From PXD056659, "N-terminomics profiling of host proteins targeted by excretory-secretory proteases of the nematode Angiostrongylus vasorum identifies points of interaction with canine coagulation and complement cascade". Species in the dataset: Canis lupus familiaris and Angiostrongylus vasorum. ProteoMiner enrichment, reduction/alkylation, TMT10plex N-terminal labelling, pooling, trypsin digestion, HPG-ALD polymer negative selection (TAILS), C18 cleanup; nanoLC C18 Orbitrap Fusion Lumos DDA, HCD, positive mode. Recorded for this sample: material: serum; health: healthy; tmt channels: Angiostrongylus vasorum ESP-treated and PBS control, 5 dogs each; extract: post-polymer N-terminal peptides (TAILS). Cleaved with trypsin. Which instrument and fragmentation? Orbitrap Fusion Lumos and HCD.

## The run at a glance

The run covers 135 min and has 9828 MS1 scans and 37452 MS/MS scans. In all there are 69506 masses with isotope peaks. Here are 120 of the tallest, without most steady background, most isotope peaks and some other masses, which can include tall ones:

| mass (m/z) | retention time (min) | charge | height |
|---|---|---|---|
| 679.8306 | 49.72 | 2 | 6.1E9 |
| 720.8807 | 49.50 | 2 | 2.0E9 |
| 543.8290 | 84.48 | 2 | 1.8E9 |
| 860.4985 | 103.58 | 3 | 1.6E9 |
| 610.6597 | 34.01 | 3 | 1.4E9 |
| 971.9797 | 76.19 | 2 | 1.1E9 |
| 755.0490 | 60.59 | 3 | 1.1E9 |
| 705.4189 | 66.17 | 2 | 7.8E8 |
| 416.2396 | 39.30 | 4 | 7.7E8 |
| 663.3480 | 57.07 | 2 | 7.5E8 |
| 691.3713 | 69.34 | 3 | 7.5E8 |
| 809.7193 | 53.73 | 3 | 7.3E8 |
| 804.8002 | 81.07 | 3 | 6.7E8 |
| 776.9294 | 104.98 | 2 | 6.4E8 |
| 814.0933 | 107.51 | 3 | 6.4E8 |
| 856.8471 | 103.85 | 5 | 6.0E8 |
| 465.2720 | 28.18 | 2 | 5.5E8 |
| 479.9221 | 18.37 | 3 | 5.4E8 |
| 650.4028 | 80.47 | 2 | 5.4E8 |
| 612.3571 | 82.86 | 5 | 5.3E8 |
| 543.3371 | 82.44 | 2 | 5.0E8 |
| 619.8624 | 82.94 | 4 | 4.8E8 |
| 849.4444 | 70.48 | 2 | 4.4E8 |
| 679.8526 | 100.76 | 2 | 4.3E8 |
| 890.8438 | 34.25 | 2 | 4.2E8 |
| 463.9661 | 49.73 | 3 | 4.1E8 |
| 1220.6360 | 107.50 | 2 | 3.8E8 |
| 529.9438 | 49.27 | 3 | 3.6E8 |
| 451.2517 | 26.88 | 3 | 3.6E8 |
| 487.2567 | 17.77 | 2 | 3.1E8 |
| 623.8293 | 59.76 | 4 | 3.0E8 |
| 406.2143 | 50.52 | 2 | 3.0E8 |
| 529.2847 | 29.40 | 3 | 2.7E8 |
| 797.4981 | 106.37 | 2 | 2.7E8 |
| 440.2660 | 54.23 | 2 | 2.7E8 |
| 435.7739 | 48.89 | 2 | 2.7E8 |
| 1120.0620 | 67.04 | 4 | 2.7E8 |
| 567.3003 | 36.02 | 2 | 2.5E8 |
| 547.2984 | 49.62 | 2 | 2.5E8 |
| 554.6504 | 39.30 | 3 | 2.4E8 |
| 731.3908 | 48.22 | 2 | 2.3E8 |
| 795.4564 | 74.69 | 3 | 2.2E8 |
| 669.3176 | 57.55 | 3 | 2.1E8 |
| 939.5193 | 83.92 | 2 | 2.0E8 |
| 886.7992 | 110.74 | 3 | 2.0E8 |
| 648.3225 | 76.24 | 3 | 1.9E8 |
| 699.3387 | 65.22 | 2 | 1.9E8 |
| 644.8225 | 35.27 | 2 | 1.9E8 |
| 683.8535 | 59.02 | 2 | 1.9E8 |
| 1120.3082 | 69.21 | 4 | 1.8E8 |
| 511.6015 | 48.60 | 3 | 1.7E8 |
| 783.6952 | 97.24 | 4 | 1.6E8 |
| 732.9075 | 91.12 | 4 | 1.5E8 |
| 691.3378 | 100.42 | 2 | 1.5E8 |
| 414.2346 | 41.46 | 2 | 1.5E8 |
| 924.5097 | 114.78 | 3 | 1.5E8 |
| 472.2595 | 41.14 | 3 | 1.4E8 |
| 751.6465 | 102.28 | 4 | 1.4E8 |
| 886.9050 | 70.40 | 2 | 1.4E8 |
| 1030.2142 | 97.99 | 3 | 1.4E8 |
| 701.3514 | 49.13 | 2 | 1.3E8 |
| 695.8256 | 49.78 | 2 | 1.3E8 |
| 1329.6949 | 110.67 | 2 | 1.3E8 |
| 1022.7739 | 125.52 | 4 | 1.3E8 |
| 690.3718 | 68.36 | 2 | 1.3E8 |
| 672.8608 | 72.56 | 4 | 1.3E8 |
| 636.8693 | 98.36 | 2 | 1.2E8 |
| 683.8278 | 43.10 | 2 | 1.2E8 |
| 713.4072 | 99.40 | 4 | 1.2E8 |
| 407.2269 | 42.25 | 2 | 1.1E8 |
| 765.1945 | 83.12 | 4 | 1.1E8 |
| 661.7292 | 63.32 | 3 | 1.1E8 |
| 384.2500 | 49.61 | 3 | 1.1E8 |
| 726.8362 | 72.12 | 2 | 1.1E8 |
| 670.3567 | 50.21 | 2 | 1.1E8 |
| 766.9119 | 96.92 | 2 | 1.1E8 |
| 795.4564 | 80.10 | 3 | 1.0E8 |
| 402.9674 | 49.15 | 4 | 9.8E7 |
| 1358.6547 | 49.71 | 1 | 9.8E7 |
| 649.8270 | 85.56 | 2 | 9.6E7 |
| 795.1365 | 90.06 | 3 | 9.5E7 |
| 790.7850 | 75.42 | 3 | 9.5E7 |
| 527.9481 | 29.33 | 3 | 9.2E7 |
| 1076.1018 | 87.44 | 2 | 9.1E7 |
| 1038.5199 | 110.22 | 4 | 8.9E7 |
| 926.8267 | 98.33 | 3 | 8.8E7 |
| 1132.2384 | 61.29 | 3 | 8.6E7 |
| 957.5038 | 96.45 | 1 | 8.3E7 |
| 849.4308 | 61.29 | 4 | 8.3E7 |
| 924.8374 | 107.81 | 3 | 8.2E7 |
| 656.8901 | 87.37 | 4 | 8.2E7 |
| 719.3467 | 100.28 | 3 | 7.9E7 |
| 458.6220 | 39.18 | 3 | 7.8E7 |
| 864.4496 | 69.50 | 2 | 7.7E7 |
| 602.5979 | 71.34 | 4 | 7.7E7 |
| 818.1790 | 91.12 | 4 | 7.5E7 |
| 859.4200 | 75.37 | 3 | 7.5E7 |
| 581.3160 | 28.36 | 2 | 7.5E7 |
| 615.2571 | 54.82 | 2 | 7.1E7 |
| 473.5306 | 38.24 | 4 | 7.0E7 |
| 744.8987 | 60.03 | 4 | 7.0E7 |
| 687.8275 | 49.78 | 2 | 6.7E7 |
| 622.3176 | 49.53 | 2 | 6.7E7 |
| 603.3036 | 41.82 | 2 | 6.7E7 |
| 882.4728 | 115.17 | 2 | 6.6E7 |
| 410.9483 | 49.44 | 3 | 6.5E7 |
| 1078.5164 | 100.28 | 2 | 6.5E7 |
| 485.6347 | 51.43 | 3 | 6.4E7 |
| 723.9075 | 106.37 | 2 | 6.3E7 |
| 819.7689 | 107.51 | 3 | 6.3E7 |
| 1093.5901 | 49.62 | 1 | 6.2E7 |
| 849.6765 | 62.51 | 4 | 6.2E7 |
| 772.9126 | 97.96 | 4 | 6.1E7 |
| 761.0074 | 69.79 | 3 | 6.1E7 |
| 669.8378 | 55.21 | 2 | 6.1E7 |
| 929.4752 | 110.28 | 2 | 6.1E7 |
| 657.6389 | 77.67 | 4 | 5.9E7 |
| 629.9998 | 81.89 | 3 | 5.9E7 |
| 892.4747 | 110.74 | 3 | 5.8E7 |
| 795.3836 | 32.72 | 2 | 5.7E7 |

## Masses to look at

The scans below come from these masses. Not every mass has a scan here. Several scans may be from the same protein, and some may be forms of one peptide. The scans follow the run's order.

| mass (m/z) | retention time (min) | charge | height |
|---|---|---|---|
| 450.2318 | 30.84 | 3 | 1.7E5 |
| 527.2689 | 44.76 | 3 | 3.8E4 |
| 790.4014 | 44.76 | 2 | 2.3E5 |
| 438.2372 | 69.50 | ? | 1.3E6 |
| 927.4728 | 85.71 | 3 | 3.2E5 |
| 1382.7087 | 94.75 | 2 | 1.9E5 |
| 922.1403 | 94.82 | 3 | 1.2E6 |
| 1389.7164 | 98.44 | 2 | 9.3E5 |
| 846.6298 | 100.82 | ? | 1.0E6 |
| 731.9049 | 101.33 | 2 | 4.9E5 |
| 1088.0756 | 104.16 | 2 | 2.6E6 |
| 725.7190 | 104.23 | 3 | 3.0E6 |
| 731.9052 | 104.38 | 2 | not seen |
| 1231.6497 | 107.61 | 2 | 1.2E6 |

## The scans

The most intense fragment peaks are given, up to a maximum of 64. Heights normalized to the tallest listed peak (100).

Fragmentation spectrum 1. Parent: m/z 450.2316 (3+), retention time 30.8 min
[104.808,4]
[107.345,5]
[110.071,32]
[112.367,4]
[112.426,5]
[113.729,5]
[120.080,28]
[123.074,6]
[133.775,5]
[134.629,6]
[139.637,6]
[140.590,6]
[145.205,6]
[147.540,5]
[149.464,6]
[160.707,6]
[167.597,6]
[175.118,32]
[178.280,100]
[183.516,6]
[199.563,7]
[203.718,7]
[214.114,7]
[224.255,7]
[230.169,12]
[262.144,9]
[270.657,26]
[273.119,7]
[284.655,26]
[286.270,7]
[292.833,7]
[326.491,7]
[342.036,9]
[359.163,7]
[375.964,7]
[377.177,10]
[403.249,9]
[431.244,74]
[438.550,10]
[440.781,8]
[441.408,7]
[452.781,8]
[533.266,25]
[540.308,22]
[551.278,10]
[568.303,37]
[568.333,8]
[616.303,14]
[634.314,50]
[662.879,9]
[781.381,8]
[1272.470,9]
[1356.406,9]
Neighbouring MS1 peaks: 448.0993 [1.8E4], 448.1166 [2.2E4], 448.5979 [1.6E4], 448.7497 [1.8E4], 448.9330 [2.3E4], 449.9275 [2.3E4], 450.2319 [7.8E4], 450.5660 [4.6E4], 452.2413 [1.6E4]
Peptide: (+229.16)-SNHFTGVSDR (0.99)
Protein: Ig-like domain-containing protein (A0A8C0SLW8, Canis lupus)
Annotation: 110.071 H immonium, 120.080 F immonium, 175.118 y1, 230.169 cleaved tag, 273.119 y2-17, 284.655 b3^2, 359.163 y3-18, 377.177 y3, 403.249 a2, 431.244 b2, 533.266 y5, 540.308 a3, 551.278 b3-17, 568.303 b3, 616.303 y6-18, 634.314 y6, 781.381 y7

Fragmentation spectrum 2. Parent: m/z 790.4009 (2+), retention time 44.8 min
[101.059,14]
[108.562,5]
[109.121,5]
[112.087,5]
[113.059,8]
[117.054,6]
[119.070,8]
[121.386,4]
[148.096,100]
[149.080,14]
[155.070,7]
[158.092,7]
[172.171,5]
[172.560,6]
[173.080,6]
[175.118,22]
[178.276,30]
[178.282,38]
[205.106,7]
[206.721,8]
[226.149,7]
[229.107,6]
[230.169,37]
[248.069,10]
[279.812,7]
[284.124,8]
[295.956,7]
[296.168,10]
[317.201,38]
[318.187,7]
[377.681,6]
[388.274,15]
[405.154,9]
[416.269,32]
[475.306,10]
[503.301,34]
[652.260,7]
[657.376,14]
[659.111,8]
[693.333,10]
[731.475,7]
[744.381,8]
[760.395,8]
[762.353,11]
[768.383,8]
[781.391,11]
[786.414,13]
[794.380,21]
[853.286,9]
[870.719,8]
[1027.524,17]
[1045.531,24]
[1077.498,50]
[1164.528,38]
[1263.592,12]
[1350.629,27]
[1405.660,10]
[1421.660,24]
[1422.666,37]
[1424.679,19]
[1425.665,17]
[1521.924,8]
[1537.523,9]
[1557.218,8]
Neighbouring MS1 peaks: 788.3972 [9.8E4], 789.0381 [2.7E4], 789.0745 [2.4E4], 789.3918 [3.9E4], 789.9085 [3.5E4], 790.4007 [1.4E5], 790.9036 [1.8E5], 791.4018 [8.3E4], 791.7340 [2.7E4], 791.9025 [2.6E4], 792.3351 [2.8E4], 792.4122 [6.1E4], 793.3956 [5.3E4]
Peptide: (+229.16)-SVSPGETASISC(+57.02)R (0.99)
Protein: Ig-like domain-containing protein (A0A8C0SLW8, Canis lupus)
Annotation: 112.087 R-17 immonium, 158.092 y1-17, 175.118 y1, 230.169 cleaved tag, 284.124 internal PGE, 317.201 b1, 388.274 a2, 405.154 y3-17, 416.269 b2, 475.306 a3, 503.301 b3, 657.376 b5, 693.333 y6, 781.391 precursor-18^2, 786.414 b6, 794.380 y7, 1027.524 b9-18, 1045.531 b9, 1077.498 y10, 1164.528 y11, 1263.592 y12

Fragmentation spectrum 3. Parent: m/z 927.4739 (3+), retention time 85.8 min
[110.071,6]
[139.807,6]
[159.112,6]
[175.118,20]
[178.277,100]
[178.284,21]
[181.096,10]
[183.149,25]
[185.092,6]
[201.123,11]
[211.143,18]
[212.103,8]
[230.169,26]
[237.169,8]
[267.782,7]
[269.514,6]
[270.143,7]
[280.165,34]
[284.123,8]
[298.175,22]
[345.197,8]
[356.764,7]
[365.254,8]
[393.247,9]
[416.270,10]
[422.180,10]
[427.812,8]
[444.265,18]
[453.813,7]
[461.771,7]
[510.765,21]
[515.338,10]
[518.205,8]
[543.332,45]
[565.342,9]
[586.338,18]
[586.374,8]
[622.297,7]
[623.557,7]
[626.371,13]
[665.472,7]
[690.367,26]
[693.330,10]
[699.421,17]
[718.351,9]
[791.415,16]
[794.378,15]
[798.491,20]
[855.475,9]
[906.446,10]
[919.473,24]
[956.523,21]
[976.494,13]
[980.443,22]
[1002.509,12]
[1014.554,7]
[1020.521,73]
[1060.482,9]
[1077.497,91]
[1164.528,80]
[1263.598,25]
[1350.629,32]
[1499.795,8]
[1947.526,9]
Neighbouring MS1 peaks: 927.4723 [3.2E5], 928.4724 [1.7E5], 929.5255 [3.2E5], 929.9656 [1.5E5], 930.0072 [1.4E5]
Compared with scan 2, the neutral mass is about 1200.61 Da heavier. The peaks in common include that scan's y1, y6, y7, y10, y11 and y12.
Peptide: (+229.16)-DIVM(+15.99)TQTPLSVSVSPGETASISC(+57.02)R (0.90)
Protein: a variant or close relative of Ig-like domain-containing protein (A0A8C0SLW8, Canis lupus)
Annotation: 175.118 y1, 230.169 cleaved tag, 280.165 internal PLS-18, 284.123 internal PGE, 298.175 internal PLS, 345.197 b1, 422.180 y3, 622.297 y5, 693.330 y6, 794.378 y7, 980.443 y9, 1077.497 y10, 1164.528 y11, 1263.598 y12, 1350.629 y13, 1499.795 b12-18

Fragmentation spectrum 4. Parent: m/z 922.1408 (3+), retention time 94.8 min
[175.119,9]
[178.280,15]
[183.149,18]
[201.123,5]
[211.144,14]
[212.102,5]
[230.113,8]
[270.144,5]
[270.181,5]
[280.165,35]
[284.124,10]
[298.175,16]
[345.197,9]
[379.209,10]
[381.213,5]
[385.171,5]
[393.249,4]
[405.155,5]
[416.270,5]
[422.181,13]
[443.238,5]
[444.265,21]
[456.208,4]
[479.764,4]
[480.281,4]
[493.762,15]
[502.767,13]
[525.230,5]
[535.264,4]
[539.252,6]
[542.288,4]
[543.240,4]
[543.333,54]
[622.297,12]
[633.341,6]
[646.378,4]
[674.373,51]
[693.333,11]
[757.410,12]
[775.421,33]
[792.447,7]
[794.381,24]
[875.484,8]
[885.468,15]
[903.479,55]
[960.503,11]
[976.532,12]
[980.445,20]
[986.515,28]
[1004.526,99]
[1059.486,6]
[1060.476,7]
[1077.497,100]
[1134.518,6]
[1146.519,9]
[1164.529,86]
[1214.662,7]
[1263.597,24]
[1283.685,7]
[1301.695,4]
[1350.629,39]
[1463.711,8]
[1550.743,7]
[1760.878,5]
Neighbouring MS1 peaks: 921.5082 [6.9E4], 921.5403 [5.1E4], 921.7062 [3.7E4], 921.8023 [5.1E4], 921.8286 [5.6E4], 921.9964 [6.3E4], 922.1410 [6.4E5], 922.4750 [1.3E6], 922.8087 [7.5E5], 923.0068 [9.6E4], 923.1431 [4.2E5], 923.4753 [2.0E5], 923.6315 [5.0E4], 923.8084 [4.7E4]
Compared with scan 3, this peptide measures about 16.00 Da lighter. Shared peaks include that scan's y5, y6, y7, y9, y10, y11, y12 and y13.
Peptide: (+229.16)-DIVMTQTPLSVSVSPGETASISC(+57.02)R (0.95)
Protein: a variant or close relative of Ig-like domain-containing protein (A0A8C0SLW8, Canis lupus)
Annotation: 175.119 y1, 280.165 internal PLS-18, 284.124 internal PGE, 298.175 internal PLS, 345.197 b1, 385.171 internal PGET, 405.155 y3-17, 422.181 y3, 456.208 internal PGETA, 535.264 y4, 539.252 y10^2, 543.240 internal PGETAS, 622.297 y5, 693.333 y6, 794.381 y7, 980.445 y9, 1059.486 y10-18, 1060.476 y10-17, 1077.497 y10, 1146.519 y11-18, 1164.529 y11, 1263.597 y12, 1350.629 y13

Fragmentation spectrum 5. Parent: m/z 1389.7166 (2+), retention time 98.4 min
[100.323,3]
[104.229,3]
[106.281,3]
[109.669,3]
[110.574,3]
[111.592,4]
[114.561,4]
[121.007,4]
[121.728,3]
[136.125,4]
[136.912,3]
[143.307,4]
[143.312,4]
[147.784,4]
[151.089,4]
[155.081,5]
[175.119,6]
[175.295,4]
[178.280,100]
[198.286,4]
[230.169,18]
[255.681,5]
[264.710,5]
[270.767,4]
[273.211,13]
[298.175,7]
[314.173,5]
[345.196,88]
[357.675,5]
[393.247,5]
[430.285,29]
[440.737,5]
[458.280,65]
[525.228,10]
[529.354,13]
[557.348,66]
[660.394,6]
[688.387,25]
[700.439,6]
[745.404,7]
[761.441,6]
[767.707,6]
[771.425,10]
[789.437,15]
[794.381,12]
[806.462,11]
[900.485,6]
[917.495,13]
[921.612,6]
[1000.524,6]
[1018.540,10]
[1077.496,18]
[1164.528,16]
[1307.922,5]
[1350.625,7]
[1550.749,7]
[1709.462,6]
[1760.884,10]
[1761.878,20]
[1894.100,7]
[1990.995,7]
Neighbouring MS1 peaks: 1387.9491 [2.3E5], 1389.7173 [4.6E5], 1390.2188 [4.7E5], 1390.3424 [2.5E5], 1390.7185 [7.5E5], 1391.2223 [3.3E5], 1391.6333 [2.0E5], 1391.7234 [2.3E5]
Compared with scan 2, the neutral mass is about 1198.63 Da heavier. The peaks in common include scan 2's y1, y7, y10 and y11.
Peptide: (+229.16)-DIVMTQTPLSLSVSPGETASISC(+57.02)R (0.99)
Protein: Ig-like domain-containing protein (A0A8C0SLW8, Canis lupus)
Annotation: 155.081 internal PG, 175.119 y1, 230.169 cleaved tag, 298.175 internal PLS, 345.196 b1, 430.285 a2, 458.280 b2, 529.354 a3, 557.348 b3, 660.394 a4, 688.387 b4, 761.441 a5, 771.425 b5-18, 789.437 b5, 794.381 y7, 917.495 b6, 1000.524 b7-18, 1018.540 b7, 1077.496 y10, 1164.528 y11, 1350.625 y13, 1550.749 y15, 1760.884 y17, 1761.878 y17 13C

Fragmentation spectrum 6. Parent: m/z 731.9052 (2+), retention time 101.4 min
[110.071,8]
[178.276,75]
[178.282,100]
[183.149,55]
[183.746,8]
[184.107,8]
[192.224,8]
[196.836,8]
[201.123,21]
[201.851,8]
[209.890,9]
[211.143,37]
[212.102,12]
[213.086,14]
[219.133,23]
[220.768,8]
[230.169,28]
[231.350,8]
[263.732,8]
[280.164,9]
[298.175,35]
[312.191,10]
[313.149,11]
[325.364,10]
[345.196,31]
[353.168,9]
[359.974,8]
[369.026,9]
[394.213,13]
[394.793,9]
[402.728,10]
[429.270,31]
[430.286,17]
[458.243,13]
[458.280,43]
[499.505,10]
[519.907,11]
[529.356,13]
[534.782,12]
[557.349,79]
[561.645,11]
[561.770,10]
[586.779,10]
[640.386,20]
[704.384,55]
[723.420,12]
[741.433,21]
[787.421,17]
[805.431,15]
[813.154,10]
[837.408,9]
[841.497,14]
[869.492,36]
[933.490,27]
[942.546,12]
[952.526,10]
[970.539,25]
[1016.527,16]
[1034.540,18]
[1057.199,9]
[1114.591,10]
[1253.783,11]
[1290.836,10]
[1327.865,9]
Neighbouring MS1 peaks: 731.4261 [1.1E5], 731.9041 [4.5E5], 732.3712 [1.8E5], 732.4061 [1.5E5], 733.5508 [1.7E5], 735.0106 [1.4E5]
Relative to scan 5, the neutral mass is about 1315.62 Da lighter. Recurring here: scan 5's b1, b2 and b3.
Peptide: (+229.16)-DIVM(+15.99)TQTPLSL (0.99)
Protein: Ig-like domain-containing protein (A0A8C0SLW8, Canis lupus)
Annotation: 201.123 y2-18, 219.133 y2, 230.169 cleaved tag, 280.164 internal PLS-18, 298.175 internal PLS, 312.191 internal TPL, 345.196 b1, 429.270 y4, 430.286 a2, 458.280 b2, 529.356 a3, 557.349 b3, 640.386 b4-64, 704.384 b4, 741.433 b5-64, 787.421 b5-18, 805.431 b5, 869.492 b6-64, 933.490 b6, 970.539 b7-64, 1016.527 b7-18, 1034.540 b7

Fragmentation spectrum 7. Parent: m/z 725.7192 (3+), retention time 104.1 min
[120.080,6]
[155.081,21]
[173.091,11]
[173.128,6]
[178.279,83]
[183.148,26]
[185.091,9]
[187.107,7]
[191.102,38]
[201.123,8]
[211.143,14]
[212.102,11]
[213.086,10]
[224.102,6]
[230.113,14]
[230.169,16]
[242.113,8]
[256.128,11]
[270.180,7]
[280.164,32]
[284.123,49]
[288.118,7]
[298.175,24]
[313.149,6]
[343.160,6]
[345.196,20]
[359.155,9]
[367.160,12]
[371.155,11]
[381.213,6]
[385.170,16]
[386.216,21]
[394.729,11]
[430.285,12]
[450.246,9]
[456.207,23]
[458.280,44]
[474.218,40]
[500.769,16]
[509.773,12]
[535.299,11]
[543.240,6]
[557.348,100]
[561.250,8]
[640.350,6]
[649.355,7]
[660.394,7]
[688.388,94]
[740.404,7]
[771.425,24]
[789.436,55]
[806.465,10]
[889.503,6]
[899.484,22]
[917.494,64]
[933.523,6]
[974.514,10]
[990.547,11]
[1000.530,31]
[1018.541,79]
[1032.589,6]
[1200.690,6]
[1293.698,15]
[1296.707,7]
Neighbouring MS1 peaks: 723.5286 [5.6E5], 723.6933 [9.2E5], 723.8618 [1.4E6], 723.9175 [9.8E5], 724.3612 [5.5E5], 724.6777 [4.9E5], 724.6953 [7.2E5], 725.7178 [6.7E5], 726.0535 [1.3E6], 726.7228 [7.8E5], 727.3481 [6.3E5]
Relative to scan 5, this peptide measures about 603.28 Da lighter. Recurring here: scan 5's b1, b2, b3, b4, b5, b6 and b7. Shifted by that mass: scan 5's y7 to 191.102 (y2 here), y10 to 474.218 (y5 here), y11 to 561.250 (y6 here).
Peptide: (+229.16)-DIVMTQTPLSLSVSPGETA (0.99)
Protein: Ig-like domain-containing protein (A0A8C0SLW8, Canis lupus)
Annotation: 155.081 internal PG, 173.091 y2-18, 173.128 internal LS-28, 183.148 internal PL-28, 185.091 internal SP, 187.107 internal SV, 191.102 y2, 201.123 internal LS, 211.143 internal PL, 212.102 internal TQ-18, 224.102 internal SPG-18, 230.113 internal TQ, 230.169 cleaved tag, 242.113 internal SPG, 280.164 internal PLS-18, 284.123 internal PGE, 288.118 internal GET, 298.175 internal PLS, 345.196 b1, 359.155 y4-18, 371.155 internal SPGE, 385.170 internal PGET, 430.285 a2, 456.207 y5-18, 458.280 b2, 474.218 y5, 543.240 y6-18, 557.348 b3, 561.250 y6, 660.394 a4, 688.388 b4, 771.425 b5-18, 789.436 b5, 889.503 a6, 899.484 b6-18, 917.494 b6, 990.547 a7, 1000.530 b7-18, 1018.541 b7

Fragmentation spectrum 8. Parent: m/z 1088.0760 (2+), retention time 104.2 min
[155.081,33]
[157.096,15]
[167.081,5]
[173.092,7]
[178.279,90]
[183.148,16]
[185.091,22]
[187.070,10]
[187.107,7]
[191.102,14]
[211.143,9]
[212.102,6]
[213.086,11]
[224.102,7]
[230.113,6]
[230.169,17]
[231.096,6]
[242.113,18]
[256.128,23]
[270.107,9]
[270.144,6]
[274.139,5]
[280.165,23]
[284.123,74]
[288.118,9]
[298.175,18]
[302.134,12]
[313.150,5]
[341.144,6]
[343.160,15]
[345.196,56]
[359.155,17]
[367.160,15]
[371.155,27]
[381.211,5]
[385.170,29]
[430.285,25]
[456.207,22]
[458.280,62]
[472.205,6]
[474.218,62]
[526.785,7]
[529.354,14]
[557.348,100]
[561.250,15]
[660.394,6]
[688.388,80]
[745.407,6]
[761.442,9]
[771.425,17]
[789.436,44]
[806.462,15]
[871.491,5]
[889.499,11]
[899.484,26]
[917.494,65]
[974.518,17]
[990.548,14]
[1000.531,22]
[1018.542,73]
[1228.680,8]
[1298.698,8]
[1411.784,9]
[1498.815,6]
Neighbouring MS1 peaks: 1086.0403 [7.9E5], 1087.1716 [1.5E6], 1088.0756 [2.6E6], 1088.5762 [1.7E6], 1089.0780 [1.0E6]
The same neutral mass as scan 7, in a different charge state and at about the same time. Shared peaks include that scan's b3, b4, b5, b6, b7, y2, y5 and y6.
Peptide: (+229.16)-DIVMTQTPLSLSVSPGETA (0.99)
Protein: Ig-like domain-containing protein (A0A8C0SLW8, Canis lupus)
Annotation: 155.081 internal PG, 157.096 internal SP-28, 167.081 internal SP-18, 173.092 y2-18, 183.148 internal PL-28, 185.091 internal SP, 187.070 internal GE, 187.107 internal SV, 191.102 y2, 211.143 internal PL, 212.102 internal TQ-18, 213.086 internal ET-18, 224.102 internal SPG-18, 230.113 internal TQ, 230.169 cleaved tag, 231.096 internal ET, 242.113 internal SPG, 256.128 internal SVS-18, 270.107 internal GET-18, 274.139 internal SVS, 280.165 internal PLS-18, 284.123 internal PGE, 288.118 internal GET, 298.175 internal PLS, 302.134 y3-18, 345.196 b1, 359.155 y4-18, 371.155 internal SPGE, 385.170 internal PGET, 430.285 a2, 456.207 y5-18, 458.280 b2, 474.218 y5, 529.354 a3, 557.348 b3, 561.250 y6, 660.394 a4, 688.388 b4, 761.442 a5, 771.425 b5-18, 789.436 b5, 889.499 a6, 899.484 b6-18, 917.494 b6, 990.548 a7, 1000.531 b7-18, 1018.542 b7, 1228.680 b9

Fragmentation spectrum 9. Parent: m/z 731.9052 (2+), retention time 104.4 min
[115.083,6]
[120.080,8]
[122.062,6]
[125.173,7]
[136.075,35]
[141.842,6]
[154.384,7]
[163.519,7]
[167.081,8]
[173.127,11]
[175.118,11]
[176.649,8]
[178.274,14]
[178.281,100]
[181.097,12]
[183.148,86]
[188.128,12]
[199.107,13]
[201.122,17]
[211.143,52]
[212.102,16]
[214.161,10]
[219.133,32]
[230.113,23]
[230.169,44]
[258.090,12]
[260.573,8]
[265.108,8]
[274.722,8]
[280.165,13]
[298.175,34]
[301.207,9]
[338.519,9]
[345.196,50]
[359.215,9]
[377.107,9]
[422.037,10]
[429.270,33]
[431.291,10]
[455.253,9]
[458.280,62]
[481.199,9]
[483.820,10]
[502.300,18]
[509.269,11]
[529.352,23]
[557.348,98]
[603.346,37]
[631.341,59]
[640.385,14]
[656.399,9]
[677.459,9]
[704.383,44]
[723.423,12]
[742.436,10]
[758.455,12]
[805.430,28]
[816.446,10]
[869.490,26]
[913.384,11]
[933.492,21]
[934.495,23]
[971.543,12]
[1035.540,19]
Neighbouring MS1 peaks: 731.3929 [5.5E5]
Same precursor as scan 6, but 3 min later. The peaks in common include that scan's b1, b2, b3, b4, b5, b6, y2 and y4.
Peptide: (+229.16)-DIVM(+15.99)TQTPLSL (0.99)
Protein: Ig-like domain-containing protein (A0A8C0SLW8, Canis lupus)
Annotation: 201.122 y2-18, 219.133 y2, 230.169 cleaved tag, 280.165 internal PLS-18, 298.175 internal PLS, 345.196 b1, 429.270 y4, 458.280 b2, 529.352 a3, 557.348 b3, 640.385 b4-64, 704.383 b4, 805.430 b5, 869.490 b6-64, 933.492 b6, 934.495 b6 13C

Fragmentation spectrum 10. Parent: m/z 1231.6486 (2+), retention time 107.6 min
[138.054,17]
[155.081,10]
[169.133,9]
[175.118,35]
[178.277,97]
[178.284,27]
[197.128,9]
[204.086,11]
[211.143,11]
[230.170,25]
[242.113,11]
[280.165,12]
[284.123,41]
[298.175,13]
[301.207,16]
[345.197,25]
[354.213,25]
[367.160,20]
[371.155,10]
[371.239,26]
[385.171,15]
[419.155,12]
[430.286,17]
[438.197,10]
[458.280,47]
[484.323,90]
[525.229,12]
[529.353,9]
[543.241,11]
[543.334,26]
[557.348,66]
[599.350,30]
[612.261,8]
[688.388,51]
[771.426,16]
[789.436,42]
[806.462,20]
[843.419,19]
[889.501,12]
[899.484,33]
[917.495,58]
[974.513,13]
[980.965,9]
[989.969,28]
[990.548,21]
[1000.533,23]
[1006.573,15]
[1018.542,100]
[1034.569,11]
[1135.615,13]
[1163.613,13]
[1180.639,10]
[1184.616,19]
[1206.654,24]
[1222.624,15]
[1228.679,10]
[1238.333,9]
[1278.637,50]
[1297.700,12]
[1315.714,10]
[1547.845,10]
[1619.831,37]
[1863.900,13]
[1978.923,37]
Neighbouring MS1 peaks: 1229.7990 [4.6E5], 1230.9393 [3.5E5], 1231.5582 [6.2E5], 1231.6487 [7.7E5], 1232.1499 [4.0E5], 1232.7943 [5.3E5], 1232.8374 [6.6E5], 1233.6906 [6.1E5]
Relative to scan 8, this peptide measures about 287.15 Da heavier. The peaks in common include scan 8's b1, b2, b3, b4, b5, b6, b7 and b9.
Peptide: (+229.16)-DIVMTQTPLSLSVSPGETASIS (0.90)
Protein: Ig-like domain-containing protein (A0A8C0SLW8, Canis lupus)
Annotation: 230.170 cleaved tag, 242.113 internal SPG, 280.165 internal PLS-18, 284.123 internal PGE, 298.175 internal PLS, 345.197 b1, 371.155 internal SPGE, 385.171 internal PGET, 430.286 a2, 458.280 b2, 529.353 a3, 543.241 internal PGETAS, 557.348 b3, 688.388 b4, 771.426 b5-18, 789.436 b5, 889.501 a6, 899.484 b6-18, 917.495 b6, 990.548 a7, 1000.533 b7-18, 1018.542 b7, 1228.679 b9, 1297.700 b10-18, 1315.714 b10

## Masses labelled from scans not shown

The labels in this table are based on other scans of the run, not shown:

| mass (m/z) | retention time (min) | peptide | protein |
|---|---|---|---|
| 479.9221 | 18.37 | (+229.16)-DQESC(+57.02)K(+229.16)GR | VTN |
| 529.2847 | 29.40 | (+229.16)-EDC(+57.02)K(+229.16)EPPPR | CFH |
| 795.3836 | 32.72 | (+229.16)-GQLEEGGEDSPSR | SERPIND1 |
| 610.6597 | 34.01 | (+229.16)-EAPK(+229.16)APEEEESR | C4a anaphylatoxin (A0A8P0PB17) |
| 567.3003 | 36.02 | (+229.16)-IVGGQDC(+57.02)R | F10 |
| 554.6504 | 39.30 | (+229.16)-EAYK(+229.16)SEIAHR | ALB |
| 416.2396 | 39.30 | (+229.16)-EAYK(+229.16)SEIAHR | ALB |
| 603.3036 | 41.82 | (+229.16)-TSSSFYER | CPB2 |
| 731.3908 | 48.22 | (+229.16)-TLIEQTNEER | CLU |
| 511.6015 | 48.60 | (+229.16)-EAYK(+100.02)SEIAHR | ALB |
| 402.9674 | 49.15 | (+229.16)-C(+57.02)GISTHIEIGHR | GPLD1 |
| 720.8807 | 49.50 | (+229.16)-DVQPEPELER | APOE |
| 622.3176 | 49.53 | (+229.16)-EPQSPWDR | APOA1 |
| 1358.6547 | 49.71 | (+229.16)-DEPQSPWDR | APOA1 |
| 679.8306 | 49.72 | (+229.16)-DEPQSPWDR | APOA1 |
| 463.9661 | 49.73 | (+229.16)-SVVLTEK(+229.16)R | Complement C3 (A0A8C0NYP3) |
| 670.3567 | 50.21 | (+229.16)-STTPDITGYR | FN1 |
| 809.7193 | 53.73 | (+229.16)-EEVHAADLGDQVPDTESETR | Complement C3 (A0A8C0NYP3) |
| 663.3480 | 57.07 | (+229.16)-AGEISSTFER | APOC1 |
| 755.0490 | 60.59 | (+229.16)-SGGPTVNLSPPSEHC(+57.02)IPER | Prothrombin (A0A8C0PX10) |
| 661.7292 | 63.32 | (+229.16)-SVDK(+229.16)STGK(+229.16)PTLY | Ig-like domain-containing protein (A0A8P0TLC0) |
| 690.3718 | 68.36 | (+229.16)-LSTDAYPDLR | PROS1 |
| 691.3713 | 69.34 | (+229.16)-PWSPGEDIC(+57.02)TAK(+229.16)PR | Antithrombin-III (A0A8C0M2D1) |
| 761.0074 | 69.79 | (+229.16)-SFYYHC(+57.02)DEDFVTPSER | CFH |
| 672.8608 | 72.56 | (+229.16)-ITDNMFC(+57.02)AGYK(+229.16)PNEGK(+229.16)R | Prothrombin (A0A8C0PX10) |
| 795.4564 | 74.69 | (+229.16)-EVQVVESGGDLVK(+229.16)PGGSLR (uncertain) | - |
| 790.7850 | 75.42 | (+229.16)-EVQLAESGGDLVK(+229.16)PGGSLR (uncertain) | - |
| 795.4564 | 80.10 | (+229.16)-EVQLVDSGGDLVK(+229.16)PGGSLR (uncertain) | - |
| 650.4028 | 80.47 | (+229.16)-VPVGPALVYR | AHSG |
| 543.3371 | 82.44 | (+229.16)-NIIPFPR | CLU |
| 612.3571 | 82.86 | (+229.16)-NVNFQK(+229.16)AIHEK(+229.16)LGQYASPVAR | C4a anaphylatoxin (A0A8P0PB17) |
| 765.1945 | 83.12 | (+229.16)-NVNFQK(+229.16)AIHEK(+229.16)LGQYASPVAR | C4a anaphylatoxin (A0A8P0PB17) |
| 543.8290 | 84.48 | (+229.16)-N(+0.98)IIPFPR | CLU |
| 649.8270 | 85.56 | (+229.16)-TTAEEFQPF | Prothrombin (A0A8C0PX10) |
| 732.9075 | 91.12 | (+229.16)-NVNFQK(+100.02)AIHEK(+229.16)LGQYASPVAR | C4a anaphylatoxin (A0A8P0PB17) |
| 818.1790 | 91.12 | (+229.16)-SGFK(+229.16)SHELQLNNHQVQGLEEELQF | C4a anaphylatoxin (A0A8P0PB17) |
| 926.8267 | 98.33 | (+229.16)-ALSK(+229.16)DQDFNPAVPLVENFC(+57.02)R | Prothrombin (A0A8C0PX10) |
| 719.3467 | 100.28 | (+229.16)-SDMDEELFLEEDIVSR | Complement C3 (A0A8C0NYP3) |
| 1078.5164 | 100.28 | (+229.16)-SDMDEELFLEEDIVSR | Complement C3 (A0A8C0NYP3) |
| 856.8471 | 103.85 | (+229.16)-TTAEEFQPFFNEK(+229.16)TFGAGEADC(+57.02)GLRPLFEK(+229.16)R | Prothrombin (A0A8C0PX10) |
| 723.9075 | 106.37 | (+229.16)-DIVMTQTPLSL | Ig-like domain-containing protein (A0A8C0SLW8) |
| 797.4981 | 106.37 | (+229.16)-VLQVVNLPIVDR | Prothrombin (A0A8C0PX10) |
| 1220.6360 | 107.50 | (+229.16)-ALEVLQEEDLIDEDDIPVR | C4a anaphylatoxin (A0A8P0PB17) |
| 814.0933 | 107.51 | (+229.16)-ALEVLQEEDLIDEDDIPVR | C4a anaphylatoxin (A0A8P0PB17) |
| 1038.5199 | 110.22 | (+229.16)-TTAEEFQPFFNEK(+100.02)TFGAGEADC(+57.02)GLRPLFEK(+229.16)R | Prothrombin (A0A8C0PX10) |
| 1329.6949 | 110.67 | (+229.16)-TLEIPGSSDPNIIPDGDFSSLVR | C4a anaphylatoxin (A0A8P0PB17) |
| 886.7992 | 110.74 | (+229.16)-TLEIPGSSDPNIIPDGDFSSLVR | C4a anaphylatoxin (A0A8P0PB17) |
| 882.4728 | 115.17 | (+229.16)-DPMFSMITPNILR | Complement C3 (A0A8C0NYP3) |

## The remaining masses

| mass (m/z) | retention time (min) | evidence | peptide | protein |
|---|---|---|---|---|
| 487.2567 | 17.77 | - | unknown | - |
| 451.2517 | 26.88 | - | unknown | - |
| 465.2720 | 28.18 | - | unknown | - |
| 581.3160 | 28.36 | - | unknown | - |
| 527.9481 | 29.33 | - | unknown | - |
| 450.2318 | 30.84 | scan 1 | (+229.16)-SNHFTGVSDR | Ig-like domain-containing protein (A0A8C0SLW8) |
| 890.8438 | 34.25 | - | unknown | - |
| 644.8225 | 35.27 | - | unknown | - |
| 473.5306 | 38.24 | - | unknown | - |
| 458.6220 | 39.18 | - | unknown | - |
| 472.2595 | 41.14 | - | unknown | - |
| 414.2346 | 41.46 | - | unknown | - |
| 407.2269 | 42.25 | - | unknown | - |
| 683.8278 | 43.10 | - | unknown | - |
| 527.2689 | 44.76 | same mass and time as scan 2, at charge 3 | (+229.16)-SVSPGETASISC(+57.02)R | Ig-like domain-containing protein (A0A8C0SLW8) |
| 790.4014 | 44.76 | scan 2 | (+229.16)-SVSPGETASISC(+57.02)R | Ig-like domain-containing protein (A0A8C0SLW8) |
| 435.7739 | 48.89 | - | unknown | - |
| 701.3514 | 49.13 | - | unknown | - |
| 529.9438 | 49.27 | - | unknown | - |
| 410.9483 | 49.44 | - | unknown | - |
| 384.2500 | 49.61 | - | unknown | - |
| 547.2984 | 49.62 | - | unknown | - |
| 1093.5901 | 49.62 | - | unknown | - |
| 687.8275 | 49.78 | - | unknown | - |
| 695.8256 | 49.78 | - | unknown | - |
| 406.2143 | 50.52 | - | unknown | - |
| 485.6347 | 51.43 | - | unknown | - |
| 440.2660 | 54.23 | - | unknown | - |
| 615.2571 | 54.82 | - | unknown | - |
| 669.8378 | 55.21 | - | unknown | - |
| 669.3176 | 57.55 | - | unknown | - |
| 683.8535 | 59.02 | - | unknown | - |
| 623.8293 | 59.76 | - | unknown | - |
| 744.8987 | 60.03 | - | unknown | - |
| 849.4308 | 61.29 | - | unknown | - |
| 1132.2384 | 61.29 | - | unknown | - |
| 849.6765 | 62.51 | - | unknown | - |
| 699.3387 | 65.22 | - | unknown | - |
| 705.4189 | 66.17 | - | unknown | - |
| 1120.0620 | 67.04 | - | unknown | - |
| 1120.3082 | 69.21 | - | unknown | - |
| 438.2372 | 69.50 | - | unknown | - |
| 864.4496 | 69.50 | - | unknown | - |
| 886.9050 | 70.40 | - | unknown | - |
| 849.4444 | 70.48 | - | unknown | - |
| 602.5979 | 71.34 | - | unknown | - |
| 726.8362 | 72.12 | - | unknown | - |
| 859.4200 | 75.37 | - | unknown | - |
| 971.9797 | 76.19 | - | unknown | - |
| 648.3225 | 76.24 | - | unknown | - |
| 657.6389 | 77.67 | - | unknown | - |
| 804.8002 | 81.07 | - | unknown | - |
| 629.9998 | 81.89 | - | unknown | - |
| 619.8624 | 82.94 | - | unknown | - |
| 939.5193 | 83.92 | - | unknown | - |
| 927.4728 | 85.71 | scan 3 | (+229.16)-DIVM(+15.99)TQTPLSVSVSPGETASISC(+57.02)R | a variant or close relative of Ig-like domain-containing protein (A0A8C0SLW8) |
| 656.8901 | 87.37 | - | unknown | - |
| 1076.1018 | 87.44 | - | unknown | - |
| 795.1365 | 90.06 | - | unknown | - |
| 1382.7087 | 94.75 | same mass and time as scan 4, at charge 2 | (+229.16)-DIVMTQTPLSVSVSPGETASISC(+57.02)R | a variant or close relative of Ig-like domain-containing protein (A0A8C0SLW8) |
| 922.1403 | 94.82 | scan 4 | (+229.16)-DIVMTQTPLSVSVSPGETASISC(+57.02)R | a variant or close relative of Ig-like domain-containing protein (A0A8C0SLW8) |
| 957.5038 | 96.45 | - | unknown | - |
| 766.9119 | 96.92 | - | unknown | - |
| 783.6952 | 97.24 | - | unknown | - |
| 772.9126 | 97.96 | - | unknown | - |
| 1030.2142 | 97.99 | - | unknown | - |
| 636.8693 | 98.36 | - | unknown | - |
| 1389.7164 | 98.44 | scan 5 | (+229.16)-DIVMTQTPLSLSVSPGETASISC(+57.02)R | Ig-like domain-containing protein (A0A8C0SLW8) |
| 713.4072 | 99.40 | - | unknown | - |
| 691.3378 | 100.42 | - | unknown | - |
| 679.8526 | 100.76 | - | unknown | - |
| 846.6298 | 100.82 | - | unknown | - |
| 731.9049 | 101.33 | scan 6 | (+229.16)-DIVM(+15.99)TQTPLSL | Ig-like domain-containing protein (A0A8C0SLW8) |
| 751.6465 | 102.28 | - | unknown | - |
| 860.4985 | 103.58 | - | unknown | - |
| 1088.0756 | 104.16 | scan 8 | (+229.16)-DIVMTQTPLSLSVSPGETA | Ig-like domain-containing protein (A0A8C0SLW8) |
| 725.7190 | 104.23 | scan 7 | (+229.16)-DIVMTQTPLSLSVSPGETA | Ig-like domain-containing protein (A0A8C0SLW8) |
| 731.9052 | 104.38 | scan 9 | (+229.16)-DIVM(+15.99)TQTPLSL | Ig-like domain-containing protein (A0A8C0SLW8) |
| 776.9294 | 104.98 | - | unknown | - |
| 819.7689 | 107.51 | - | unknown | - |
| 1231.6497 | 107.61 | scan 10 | (+229.16)-DIVMTQTPLSLSVSPGETASIS | Ig-like domain-containing protein (A0A8C0SLW8) |
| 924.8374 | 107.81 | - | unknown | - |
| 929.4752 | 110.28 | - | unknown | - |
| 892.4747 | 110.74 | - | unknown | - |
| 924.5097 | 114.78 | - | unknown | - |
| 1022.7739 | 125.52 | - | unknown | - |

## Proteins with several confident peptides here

- Scans 1, 2, 3, 4, 5, 6, 7, 8, 9 and 10: 7 peptides of Ig-like domain-containing protein (A0A8C0SLW8, Canis lupus) or of its close relatives.